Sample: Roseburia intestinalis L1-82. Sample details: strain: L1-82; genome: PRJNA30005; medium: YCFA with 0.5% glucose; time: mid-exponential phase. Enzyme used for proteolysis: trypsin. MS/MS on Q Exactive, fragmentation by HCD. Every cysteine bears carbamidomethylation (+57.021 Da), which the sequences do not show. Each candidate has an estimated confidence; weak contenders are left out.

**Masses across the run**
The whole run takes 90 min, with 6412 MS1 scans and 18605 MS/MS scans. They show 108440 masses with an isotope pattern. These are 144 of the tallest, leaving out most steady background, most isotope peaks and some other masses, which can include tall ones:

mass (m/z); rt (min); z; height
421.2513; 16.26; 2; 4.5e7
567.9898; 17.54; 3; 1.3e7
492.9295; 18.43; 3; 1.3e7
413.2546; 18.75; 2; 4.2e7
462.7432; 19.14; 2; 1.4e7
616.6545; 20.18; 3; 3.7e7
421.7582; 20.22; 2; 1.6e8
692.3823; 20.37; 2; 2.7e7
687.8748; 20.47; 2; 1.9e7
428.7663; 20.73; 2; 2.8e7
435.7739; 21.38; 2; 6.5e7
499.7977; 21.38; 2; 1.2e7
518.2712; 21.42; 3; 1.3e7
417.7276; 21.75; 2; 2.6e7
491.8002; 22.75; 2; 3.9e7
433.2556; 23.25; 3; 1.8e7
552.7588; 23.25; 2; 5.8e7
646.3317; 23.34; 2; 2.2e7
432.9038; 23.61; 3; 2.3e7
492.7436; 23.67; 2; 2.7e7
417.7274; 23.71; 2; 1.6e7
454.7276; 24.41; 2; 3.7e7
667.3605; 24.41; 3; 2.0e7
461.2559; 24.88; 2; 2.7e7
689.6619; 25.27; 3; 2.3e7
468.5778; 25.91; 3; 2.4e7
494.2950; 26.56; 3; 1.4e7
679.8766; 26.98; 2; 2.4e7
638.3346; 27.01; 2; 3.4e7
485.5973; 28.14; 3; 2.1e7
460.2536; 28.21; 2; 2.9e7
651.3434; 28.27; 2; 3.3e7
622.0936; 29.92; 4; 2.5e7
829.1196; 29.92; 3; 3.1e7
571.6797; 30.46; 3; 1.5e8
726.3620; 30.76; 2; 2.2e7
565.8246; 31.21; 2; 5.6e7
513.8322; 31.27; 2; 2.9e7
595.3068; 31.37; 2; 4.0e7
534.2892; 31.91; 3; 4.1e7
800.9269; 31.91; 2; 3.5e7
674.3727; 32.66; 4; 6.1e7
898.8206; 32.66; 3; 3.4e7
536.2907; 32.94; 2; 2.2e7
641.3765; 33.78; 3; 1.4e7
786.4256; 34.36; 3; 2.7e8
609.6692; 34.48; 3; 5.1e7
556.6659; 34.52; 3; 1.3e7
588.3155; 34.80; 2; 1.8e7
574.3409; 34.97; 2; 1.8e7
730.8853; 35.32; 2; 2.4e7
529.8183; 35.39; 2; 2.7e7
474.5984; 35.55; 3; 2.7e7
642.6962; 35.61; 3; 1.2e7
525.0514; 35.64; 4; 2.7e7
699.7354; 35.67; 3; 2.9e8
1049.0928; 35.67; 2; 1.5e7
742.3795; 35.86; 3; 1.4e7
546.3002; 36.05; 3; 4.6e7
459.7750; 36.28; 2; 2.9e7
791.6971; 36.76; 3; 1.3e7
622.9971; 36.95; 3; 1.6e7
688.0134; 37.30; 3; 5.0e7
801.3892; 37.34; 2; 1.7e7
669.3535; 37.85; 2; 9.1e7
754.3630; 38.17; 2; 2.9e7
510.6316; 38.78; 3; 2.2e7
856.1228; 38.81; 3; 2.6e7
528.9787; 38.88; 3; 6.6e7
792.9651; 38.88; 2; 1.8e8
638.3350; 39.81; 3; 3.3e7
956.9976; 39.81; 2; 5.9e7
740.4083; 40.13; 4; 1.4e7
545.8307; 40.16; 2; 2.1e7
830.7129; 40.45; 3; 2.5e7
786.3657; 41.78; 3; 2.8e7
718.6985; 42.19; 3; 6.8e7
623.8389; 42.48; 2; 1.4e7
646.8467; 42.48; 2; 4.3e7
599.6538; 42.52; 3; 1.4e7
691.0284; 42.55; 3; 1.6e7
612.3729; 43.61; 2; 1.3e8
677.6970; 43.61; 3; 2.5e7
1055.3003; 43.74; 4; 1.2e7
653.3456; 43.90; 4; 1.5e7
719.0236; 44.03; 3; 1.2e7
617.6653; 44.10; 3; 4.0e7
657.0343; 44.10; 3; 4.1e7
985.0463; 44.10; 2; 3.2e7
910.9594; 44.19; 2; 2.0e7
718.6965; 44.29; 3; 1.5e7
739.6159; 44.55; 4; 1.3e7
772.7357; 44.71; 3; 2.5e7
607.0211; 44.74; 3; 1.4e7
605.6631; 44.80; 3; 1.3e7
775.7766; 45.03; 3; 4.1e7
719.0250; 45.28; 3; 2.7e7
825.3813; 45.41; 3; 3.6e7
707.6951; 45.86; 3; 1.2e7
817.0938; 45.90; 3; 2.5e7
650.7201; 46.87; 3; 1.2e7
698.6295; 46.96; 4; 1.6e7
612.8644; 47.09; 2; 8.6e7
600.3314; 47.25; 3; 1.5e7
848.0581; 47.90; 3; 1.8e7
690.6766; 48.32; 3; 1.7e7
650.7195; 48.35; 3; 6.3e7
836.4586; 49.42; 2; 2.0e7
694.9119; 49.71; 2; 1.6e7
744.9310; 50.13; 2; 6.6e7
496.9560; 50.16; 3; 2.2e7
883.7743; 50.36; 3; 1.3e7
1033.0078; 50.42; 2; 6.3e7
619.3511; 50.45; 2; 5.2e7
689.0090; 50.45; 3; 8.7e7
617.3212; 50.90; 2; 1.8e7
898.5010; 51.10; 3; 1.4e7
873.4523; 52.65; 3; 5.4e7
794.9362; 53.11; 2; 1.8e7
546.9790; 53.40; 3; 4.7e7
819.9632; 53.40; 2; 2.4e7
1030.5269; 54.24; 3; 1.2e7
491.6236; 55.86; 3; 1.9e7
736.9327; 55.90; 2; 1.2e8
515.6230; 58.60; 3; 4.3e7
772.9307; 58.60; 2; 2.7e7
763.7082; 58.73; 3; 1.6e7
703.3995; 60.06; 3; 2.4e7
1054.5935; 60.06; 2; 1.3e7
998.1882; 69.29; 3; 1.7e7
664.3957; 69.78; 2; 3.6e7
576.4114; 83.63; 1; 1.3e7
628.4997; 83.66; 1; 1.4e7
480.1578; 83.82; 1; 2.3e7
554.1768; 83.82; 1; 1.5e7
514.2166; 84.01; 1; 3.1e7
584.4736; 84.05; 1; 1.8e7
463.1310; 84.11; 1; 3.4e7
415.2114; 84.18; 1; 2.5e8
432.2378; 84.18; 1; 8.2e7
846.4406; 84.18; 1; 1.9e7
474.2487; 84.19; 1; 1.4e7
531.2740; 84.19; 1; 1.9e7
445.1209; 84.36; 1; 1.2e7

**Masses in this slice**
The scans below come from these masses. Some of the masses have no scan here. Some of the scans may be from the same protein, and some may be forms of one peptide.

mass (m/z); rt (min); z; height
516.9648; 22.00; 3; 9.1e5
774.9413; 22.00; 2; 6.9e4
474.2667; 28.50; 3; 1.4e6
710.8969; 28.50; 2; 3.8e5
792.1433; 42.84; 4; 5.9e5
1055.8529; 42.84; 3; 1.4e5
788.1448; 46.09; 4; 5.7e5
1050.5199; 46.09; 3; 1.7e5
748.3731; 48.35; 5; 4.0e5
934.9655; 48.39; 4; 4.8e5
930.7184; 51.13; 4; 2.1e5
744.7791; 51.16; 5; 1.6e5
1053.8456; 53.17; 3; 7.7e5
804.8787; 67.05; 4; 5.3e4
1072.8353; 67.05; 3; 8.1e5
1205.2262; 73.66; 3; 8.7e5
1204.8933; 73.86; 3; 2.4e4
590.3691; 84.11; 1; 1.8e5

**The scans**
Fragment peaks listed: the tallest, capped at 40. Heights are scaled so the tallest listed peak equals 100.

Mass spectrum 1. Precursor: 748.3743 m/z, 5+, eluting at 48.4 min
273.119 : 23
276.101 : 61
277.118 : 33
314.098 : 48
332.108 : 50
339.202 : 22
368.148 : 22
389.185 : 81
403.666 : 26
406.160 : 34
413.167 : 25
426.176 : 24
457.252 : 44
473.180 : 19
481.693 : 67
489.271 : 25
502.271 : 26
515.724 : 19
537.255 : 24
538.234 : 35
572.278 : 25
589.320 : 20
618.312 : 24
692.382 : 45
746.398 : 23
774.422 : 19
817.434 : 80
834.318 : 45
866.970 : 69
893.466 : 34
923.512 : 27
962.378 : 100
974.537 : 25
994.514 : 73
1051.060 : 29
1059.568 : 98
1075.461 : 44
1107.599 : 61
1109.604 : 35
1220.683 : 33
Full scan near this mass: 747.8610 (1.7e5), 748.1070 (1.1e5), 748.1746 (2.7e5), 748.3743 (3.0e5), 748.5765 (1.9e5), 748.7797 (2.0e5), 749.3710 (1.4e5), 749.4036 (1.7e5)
Peak identities:
589.32 → y5
817.43 → y15(2+)
866.97 → y16(2+) +V
923.51 → y17(2+) +L
1059.57 → y20(2+) +GNT
834.32 → b7
962.38 → b8 +Q
481.69 → b8(2+)
1075.46 → b9 +I
538.23 → b9(2+)
457.25 → y8-H2O(2+)
1051.06 → y20-NH3(2+)
473.18 → b8-NH3(2+)
273.12 → int GNT
314.10 → int DDT-H2O
332.11 → int DDT
Peptide: SNNHM(ox)YAQIIDDTVGNTLVSASTLDKDVKAELEK isolated at M+2 - low

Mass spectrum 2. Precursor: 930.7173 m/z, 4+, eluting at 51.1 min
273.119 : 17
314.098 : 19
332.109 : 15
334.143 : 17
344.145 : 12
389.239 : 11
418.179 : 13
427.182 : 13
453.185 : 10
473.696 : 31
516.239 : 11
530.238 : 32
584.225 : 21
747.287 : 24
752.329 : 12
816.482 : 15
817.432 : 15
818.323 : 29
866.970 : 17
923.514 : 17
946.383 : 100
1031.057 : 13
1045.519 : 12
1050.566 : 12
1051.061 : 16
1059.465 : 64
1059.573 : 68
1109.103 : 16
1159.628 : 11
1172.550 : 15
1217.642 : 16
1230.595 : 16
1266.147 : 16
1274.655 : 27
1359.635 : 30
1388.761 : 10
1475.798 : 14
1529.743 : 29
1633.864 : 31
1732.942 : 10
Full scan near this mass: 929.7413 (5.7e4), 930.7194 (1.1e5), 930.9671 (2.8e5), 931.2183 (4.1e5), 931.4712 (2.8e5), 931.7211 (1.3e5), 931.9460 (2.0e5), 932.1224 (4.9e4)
Peak identities:
389.24 → y3 +LEK
816.48 → y7
1388.76 → y12
1475.80 → y13 +S
1633.86 → y15 +SA
817.43 → y15(2+)
1732.94 → y16 +V
866.97 → y16(2+)
923.51 → y17(2+) +L
1031.06 → y19(2+) +NT
1059.57 → y20(2+) +G
1109.10 → y21(2+) +V
1159.63 → y22(2+) +T
1274.66 → y24(2+) +DD
453.19 → b4
584.23 → b5 +M
747.29 → b6 +Y
818.32 → b7 +A
946.38 → b8 +Q
473.70 → b8(2+)
1059.47 → b9 +I
530.24 → b9(2+)
1172.55 → b10 +I
752.33 → b13(2+) +DDT
1050.57 → y20-H2O(2+)
1051.06 → y20-NH3(2+)
1266.15 → y24-NH3(2+)
273.12 → int GNT
314.10 → int DDT-H2O
332.11 → int DDT
344.15 → int IDD
Peptide: SNNHMYAQIIDDTVGNTLVSASTLDKDVKAELEK - high

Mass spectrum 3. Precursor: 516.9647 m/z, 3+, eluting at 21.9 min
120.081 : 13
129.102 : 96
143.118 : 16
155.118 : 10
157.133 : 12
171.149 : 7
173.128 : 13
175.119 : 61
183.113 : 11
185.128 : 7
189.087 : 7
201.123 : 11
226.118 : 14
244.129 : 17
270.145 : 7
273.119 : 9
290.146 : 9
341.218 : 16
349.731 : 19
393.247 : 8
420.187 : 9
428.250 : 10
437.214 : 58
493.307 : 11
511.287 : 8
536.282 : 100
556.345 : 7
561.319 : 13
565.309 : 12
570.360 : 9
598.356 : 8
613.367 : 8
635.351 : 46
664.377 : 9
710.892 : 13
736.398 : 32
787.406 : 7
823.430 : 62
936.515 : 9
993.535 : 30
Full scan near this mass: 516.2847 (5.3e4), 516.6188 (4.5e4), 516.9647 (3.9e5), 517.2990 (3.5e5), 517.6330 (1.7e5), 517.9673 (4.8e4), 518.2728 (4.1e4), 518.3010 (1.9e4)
Peak identities:
175.12 → y1 +R
290.15 → y2 +D
437.21 → y3 +F
536.28 → y4 +V
635.35 → y5 +V
736.40 → y6 +T
823.43 → y7 +S
936.52 → y8 +I
993.54 → y9 +G
561.32 → y10(2+) +K
710.89 → y13(2+) +ALD
428.25 → b4
556.35 → b5 +K
613.37 → b6 +G
273.12 → y2-NH3
420.19 → y3-NH3
183.11 → b2-NH3
511.29 → parent-NH3(3+)
157.13 → int AL-CO
173.13 → int IS-CO
185.13 → int AL
189.09 → int ST
201.12 → int IS
244.13 → int DK
120.08 → immonium F
Peptide: KALDKGISTVVFDR - high

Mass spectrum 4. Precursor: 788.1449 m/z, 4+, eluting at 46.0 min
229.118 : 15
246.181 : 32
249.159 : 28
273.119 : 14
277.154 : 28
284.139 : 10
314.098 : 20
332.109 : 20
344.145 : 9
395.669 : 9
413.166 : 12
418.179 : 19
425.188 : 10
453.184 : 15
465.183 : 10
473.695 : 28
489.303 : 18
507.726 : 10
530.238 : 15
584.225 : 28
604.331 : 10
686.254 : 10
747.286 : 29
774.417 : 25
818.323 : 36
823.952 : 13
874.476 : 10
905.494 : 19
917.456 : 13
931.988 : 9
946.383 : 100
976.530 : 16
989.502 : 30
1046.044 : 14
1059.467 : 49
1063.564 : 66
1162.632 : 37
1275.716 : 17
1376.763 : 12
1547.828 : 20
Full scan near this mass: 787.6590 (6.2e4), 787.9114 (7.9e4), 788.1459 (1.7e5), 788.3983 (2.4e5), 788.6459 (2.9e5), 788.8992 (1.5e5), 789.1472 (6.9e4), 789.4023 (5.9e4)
Relative to scan 2, this peptide measures about 570.29 Da lighter. Recurring here: that scan's b4, b5, b6, b7, b8, b8(2+), b9 and b9(2+). Shifted by that mass, divided by the ion's charge: that scan's y13 to 905.49 (y8 here), y15 to 1063.56 (y10 here), y16 to 1162.63 (y11 here), y20(2+) to 774.42 (y15(2+) here), y21(2+) to 823.95 (y16(2+) here).
Peak identities:
246.18 → y2 +VK
489.30 → y4 +KD
604.33 → y5 +D
905.49 → y8 +STL
976.53 → y9 +A
1063.56 → y10 +S
1162.63 → y11 +V
1275.72 → y12 +L
1376.76 → y13 +T
1547.83 → y15 +GN
774.42 → y15(2+)
823.95 → y16(2+) +V
874.48 → y17(2+) +T
931.99 → y18(2+) +D
989.50 → y19(2+) +D
1046.04 → y20(2+) +I
453.18 → b4
584.23 → b5 +M
747.29 → b6 +Y
818.32 → b7 +A
946.38 → b8 +Q
473.70 → b8(2+)
1059.47 → b9 +I
530.24 → b9(2+)
465.18 → b8-NH3(2+)
425.19 → a4
229.12 → int ID
273.12 → int GNT
314.10 → int DDT-H2O
332.11 → int DDT
344.15 → int IDD
Peptide: SNNHMYAQIIDDTVGNTLVSASTLDKDVK - high

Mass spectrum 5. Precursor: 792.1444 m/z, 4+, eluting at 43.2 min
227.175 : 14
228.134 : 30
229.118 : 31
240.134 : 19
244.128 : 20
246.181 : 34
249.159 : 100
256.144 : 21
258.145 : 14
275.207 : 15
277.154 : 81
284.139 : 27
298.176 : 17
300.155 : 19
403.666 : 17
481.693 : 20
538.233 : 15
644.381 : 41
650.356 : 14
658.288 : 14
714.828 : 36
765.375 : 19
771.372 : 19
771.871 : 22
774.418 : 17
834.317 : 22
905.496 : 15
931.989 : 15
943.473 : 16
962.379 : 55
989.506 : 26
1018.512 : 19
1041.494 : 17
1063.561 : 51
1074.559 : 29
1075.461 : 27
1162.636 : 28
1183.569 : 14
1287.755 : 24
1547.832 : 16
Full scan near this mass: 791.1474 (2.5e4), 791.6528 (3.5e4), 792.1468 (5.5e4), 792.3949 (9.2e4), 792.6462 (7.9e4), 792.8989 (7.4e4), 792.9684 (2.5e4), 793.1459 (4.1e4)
Compared with scan 4, this peptide measures about 16.00 Da heavier. Recurring here: that scan's y2, y8, y10, y11, y15, y15(2+), y18(2+) and y19(2+). Shifted by that mass, divided by the ion's charge: that scan's b7 to 834.32, b8 to 962.38, b8(2+) to 481.69, b9 to 1075.46, b9(2+) to 538.23.
Peak identities:
246.18 → y2 +VK
905.50 → y8
1063.56 → y10 +SA
1162.64 → y11 +V
1547.83 → y15
774.42 → y15(2+)
931.99 → y18(2+) +DTV
989.51 → y19(2+) +D
834.32 → b7
962.38 → b8 +Q
481.69 → b8(2+)
1075.46 → b9 +I
538.23 → b9(2+)
240.13 → int TVG-H2O
258.15 → int TVG
Peptide: SNNHM(ox)YAQIIDDTVGNTLVSASTLDKDVK - fairly high

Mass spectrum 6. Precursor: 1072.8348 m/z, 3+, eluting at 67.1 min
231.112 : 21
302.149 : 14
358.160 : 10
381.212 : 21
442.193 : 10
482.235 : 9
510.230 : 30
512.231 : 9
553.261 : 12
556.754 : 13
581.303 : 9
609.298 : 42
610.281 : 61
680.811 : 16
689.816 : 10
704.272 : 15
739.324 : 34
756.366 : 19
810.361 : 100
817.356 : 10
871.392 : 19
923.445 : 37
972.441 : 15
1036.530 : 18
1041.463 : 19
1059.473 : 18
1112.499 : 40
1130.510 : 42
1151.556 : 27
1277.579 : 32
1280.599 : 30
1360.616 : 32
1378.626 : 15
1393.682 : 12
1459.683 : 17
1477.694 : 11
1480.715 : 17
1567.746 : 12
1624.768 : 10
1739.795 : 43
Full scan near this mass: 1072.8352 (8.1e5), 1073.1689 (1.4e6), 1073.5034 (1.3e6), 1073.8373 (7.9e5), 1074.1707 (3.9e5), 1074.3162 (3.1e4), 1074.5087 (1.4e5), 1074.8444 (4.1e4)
Peak identities:
381.21 → y3 +YAK
553.26 → y5 +GD
610.28 → y6 +G
739.32 → y7 +E
810.36 → y8 +A
923.45 → y9 +I
1036.53 → y10 +L
1151.56 → y11 +D
1280.60 → y12 +E
1393.68 → y13 +L
1480.72 → y14 +S
1567.75 → y15 +S
1624.77 → y16 +G
1739.80 → y17 +N(deam)
510.23 → b5
609.30 → b6 +V
756.37 → b7 +F
871.39 → b8 +D
972.44 → b9 +T
1059.47 → b10 +S
1130.51 → b11 +A
1277.58 → b12 +F
1378.63 → b13 +T
689.82 → b13(2+)
1477.69 → b14 +V
1041.46 → b10-H2O
1112.50 → b11-H2O
556.75 → b11-H2O(2+)
1360.62 → b13-H2O
680.81 → b13-H2O(2+)
1459.68 → b14-H2O
482.24 → a5
581.30 → a6
358.16 → int LED
Peptide: DGSLHVFDTSAFTVN(deam)GSSLEDLIAEGGDYAK - high

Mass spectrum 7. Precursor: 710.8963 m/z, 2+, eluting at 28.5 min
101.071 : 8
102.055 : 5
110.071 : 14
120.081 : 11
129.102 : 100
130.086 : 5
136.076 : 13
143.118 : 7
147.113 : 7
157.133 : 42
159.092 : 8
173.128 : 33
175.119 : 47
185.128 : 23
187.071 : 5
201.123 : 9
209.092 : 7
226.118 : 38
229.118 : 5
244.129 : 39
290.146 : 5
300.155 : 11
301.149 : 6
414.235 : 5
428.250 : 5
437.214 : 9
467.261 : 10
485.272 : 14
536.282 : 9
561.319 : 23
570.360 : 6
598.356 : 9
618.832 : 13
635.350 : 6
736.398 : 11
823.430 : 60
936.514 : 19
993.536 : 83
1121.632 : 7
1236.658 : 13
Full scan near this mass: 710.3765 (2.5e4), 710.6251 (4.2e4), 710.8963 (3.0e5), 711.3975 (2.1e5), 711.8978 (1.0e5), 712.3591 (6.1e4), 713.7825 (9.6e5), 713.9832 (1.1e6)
Compared with scan 3, this peptide measures about 128.09 Da lighter. Recurring here: scan 3's y3, y4, y5, y6, y7, y8, y9 and y10(2+). Shifted by that mass: scan 3's b4 to 300.16 (b3 here), b5 to 428.25 (b4 here), b6 to 485.27 (b5 here).
Peak identities:
175.12 → y1 +R
290.15 → y2 +D
437.21 → y3 +F
536.28 → y4 +V
635.35 → y5 +V
736.40 → y6 +T
823.43 → y7 +S
936.51 → y8 +I
993.54 → y9 +G
1121.63 → y10 +K
561.32 → y10(2+)
1236.66 → y11 +D
618.83 → y11(2+)
185.13 → b2 +AL
300.16 → b3 +D
428.25 → b4 +K
485.27 → b5 +G
598.36 → b6 +I
467.26 → b5-H2O
157.13 → a2
570.36 → a6
173.13 → int IS-CO
201.12 → int IS
229.12 → int LD
244.13 → int DK
301.15 → int DKG
414.24 → int LDKG
120.08 → immonium F
Peptide: ALDKGISTVVFDR - high

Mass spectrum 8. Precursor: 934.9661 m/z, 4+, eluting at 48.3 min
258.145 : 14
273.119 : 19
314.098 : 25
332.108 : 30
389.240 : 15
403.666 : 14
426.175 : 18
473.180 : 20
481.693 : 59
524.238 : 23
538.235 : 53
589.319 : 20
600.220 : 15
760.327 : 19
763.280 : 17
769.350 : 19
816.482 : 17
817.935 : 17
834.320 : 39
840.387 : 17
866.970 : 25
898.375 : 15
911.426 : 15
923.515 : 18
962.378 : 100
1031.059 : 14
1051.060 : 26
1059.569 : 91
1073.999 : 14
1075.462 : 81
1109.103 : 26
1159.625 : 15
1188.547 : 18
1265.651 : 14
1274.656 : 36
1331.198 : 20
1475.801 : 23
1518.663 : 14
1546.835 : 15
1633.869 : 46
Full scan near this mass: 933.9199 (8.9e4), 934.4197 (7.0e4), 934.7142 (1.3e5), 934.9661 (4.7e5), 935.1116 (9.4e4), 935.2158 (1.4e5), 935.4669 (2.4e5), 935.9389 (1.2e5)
Peak identities:
389.24 → y3 +LEK
589.32 → y5 +AE
816.48 → y7 +VK
1475.80 → y13
1546.84 → y14 +A
1633.87 → y15 +S
866.97 → y16(2+) +V
923.52 → y17(2+) +L
1031.06 → y19(2+) +NT
1059.57 → y20(2+) +G
1109.10 → y21(2+) +V
1159.63 → y22(2+) +T
1274.66 → y24(2+) +DD
1331.20 → y25(2+) +I
600.22 → b5
763.28 → b6 +Y
834.32 → b7 +A
962.38 → b8 +Q
481.69 → b8(2+)
1075.46 → b9 +I
538.24 → b9(2+)
1188.55 → b10 +I
760.33 → b13(2+) +DDT
258.15 → y2-H2O
1051.06 → y20-NH3(2+)
1265.65 → y24-H2O(2+)
898.38 → b8-CH4SO
473.18 → b8-NH3(2+)
273.12 → int GNT
314.10 → int DDT-H2O
332.11 → int DDT
Peptide: SNNHM(ox)YAQIIDDTVGNTLVSASTLDKDVKAELEK isolated at M+1 - high

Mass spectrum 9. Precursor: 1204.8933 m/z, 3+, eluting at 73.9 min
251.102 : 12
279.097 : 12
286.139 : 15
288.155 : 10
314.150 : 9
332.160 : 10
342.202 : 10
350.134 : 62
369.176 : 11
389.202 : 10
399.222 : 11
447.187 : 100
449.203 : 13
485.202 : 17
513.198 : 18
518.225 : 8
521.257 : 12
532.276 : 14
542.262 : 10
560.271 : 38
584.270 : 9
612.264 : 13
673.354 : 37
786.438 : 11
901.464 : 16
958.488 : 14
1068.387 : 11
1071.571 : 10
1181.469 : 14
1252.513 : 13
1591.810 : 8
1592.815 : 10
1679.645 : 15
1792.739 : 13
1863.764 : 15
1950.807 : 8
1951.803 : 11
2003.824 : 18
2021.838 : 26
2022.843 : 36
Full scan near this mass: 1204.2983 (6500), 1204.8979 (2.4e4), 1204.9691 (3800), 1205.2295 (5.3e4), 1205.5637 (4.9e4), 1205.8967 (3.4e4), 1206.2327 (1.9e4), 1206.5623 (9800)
Peak identities:
521.26 → y5
1591.81 → y15
350.13 → b3 +YAD
513.20 → b4 +Y
612.26 → b5 +V
1679.65 → b14
1792.74 → b15 +L
1863.76 → b16 +A
1950.81 → b17 +S
2021.84 → b18 +A
673.35 → y7-H2O
901.46 → y9-H2O
2003.82 → b18-H2O
485.20 → a4
584.27 → a5
286.14 → int IDG
288.16 → int TSV
314.15 → int PSF-H2O
332.16 → int PSF
342.20 → int DII
389.20 → int TSVT
399.22 → int IIDG
447.19 → int PSFD
449.20 → int ADYV
560.27 → int PSFDI
1592.82 → y15 13C
1951.80 → b17 13C
2022.84 → b18 13C
Peptide: YADYVSDGYYHESELASAPSFDIIIDGITSVTN - fairly high

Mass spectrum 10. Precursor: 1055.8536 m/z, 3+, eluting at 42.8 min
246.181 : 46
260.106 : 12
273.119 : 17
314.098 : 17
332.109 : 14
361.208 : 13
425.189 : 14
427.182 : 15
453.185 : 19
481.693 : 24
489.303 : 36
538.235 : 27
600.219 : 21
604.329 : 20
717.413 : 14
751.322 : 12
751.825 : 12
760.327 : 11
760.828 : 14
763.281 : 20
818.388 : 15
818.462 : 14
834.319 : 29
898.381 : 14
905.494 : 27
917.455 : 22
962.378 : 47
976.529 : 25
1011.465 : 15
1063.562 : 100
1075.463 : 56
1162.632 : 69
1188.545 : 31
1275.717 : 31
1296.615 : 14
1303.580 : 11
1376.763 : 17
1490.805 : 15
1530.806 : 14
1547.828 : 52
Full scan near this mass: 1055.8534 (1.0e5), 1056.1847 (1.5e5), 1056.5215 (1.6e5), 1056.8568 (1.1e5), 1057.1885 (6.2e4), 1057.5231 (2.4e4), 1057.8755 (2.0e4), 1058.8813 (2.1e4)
Same neutral mass as scan 5, in a different charge state and at about the same time. The peaks in common include scan 5's b8(2+), b9, b9(2+), y2, y8, y10, y11 and y15.
Peak identities:
246.18 → y2 +VK
361.21 → y3 +D
489.30 → y4 +K
604.33 → y5 +D
717.41 → y6 +L
818.46 → y7 +T
905.49 → y8 +S
976.53 → y9 +A
1063.56 → y10 +S
1162.63 → y11 +V
1275.72 → y12 +L
1376.76 → y13 +T
1490.81 → y14 +N
1547.83 → y15 +G
453.19 → b4
600.22 → b5 +M(ox)
763.28 → b6 +Y
834.32 → b7 +A
962.38 → b8 +Q
481.69 → b8(2+)
1075.46 → b9 +I
538.24 → b9(2+)
1188.55 → b10 +I
1303.58 → b11 +D
760.33 → b13(2+) +DT
1530.81 → y15-NH3
898.38 → b8-CH4SO
1011.47 → b9-CH4SO
751.32 → b13-H2O(2+)
425.19 → a4
273.12 → int GNT
314.10 → int DDT-H2O
332.11 → int DDT
751.83 → b13-H2O(2+) 13C
760.83 → b13(2+) 13C
Peptide: SNNHM(ox)YAQIIDDTVGNTLVSASTLDKDVK - high

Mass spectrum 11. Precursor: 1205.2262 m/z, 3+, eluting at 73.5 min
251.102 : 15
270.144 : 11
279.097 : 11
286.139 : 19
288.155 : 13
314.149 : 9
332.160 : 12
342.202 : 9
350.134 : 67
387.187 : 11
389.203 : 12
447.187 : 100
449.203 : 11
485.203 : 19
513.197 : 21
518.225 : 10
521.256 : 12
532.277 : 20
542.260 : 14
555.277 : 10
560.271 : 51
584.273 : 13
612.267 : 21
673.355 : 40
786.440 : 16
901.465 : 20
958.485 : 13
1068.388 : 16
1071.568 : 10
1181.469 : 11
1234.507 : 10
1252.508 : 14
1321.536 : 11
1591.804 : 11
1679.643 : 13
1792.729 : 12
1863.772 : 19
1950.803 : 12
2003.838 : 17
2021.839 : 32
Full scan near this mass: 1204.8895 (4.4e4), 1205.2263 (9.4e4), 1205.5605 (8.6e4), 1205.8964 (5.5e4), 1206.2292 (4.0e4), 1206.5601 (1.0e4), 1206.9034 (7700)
Peak identities:
521.26 → y5
350.13 → b3 +YAD
513.20 → b4 +Y
612.27 → b5 +V
1679.64 → b14
1792.73 → b15 +L
1863.77 → b16 +A
1950.80 → b17 +S
2021.84 → b18 +A
1234.51 → b22(2+)
673.36 → y7-H2O
901.47 → y9-H2O
2003.84 → b18-H2O
485.20 → a4
584.27 → a5
270.14 → int TSV-H2O
286.14 → int IDG
288.16 → int TSV
314.15 → int PSF-H2O
332.16 → int PSF
342.20 → int DII
387.19 → int DGIT
389.20 → int TSVT
447.19 → int PSFD
449.20 → int ADYV
560.27 → int PSFDI
Peptide: YADYVSDGYYHESELASAPSFDIIIDGITSVTN isolated at M+1 - fairly high

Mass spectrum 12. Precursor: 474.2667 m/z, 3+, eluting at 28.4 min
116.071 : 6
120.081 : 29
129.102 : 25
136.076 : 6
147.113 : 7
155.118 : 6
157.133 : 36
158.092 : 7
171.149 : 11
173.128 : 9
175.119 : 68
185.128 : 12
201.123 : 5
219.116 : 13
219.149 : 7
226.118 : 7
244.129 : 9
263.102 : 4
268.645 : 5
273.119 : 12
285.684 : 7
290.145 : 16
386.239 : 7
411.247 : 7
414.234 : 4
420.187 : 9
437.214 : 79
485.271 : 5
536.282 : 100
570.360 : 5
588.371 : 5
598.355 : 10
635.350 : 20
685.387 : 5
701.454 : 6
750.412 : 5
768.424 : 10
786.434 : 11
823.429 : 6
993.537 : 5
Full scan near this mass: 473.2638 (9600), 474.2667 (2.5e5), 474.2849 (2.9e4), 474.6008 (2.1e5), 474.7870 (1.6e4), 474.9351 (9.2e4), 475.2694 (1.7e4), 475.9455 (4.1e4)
Same neutral mass as scan 7, at another charge and at about the same time. Recurring here: that scan's b6, y1, y2, y3, y4, y5, y7 and y9.
Peak identities:
175.12 → y1 +R
290.15 → y2 +D
437.21 → y3 +F
536.28 → y4 +V
268.65 → y4(2+)
635.35 → y5 +V
823.43 → y7 +ST
993.54 → y9 +GI
185.13 → b2 +AL
485.27 → b5 +DKG
598.36 → b6 +I
685.39 → b7 +S
786.43 → b8 +T
158.09 → y1-NH3
273.12 → y2-NH3
420.19 → y3-NH3
768.42 → b8-H2O
157.13 → a2
570.36 → a6
173.13 → int IS-CO
201.12 → int IS
244.13 → int DK
263.10 → int FD
386.24 → int KGIS
414.23 → int LDKG
120.08 → immonium F
Peptide: ALDKGISTVVFDR - high

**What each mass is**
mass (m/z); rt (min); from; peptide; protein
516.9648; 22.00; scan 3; KALDKGISTVVFDR; rplR
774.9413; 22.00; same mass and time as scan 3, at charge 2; KALDKGISTVVFDR; rplR
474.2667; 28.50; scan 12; ALDKGISTVVFDR; rplR
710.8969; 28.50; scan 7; ALDKGISTVVFDR; rplR
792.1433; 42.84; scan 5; SNNHM(ox)YAQIIDDTVGNTLVSASTLDKDVK; rplR
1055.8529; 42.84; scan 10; SNNHM(ox)YAQIIDDTVGNTLVSASTLDKDVK; rplR
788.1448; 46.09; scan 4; SNNHMYAQIIDDTVGNTLVSASTLDKDVK; rplR
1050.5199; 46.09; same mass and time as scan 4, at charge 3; SNNHMYAQIIDDTVGNTLVSASTLDKDVK; rplR
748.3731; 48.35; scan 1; SNNHM(ox)YAQIIDDTVGNTLVSASTLDKDVKAELEK isolated at M+2 (uncertain); rplR, if the peptide is right
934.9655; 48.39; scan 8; SNNHM(ox)YAQIIDDTVGNTLVSASTLDKDVKAELEK isolated at M+1; rplR
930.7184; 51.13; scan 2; SNNHMYAQIIDDTVGNTLVSASTLDKDVKAELEK; rplR
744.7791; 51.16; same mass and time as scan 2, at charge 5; SNNHMYAQIIDDTVGNTLVSASTLDKDVKAELEK; rplR
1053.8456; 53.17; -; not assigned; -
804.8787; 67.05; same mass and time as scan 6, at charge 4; DGSLHVFDTSAFTVN(deam)GSSLEDLIAEGGDYAK; Basic membrane protein (C7GD32)
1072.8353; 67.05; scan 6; DGSLHVFDTSAFTVN(deam)GSSLEDLIAEGGDYAK; Basic membrane protein (C7GD32)
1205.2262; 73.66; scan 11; YADYVSDGYYHESELASAPSFDIIIDGITSVTN isolated at M+1; Basic membrane protein (C7GD32)
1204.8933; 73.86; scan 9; YADYVSDGYYHESELASAPSFDIIIDGITSVTN; Basic membrane protein (C7GD32)
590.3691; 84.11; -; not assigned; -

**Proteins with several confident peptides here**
- Scans 2, 3, 4, 5, 7, 8, 10 and 12: 4 peptides of Large ribosomal subunit protein uL18 (rplR, C7GCY8). These scans cover residues 36-69 and 86-99 of its 122 residues. Scan 1 may belong here too.
- Scans 6, 9 and 11: 2 peptides of Basic membrane protein (ROSINTL182_07834, C7GD32). These scans cover residues 381-444 of its 444 residues.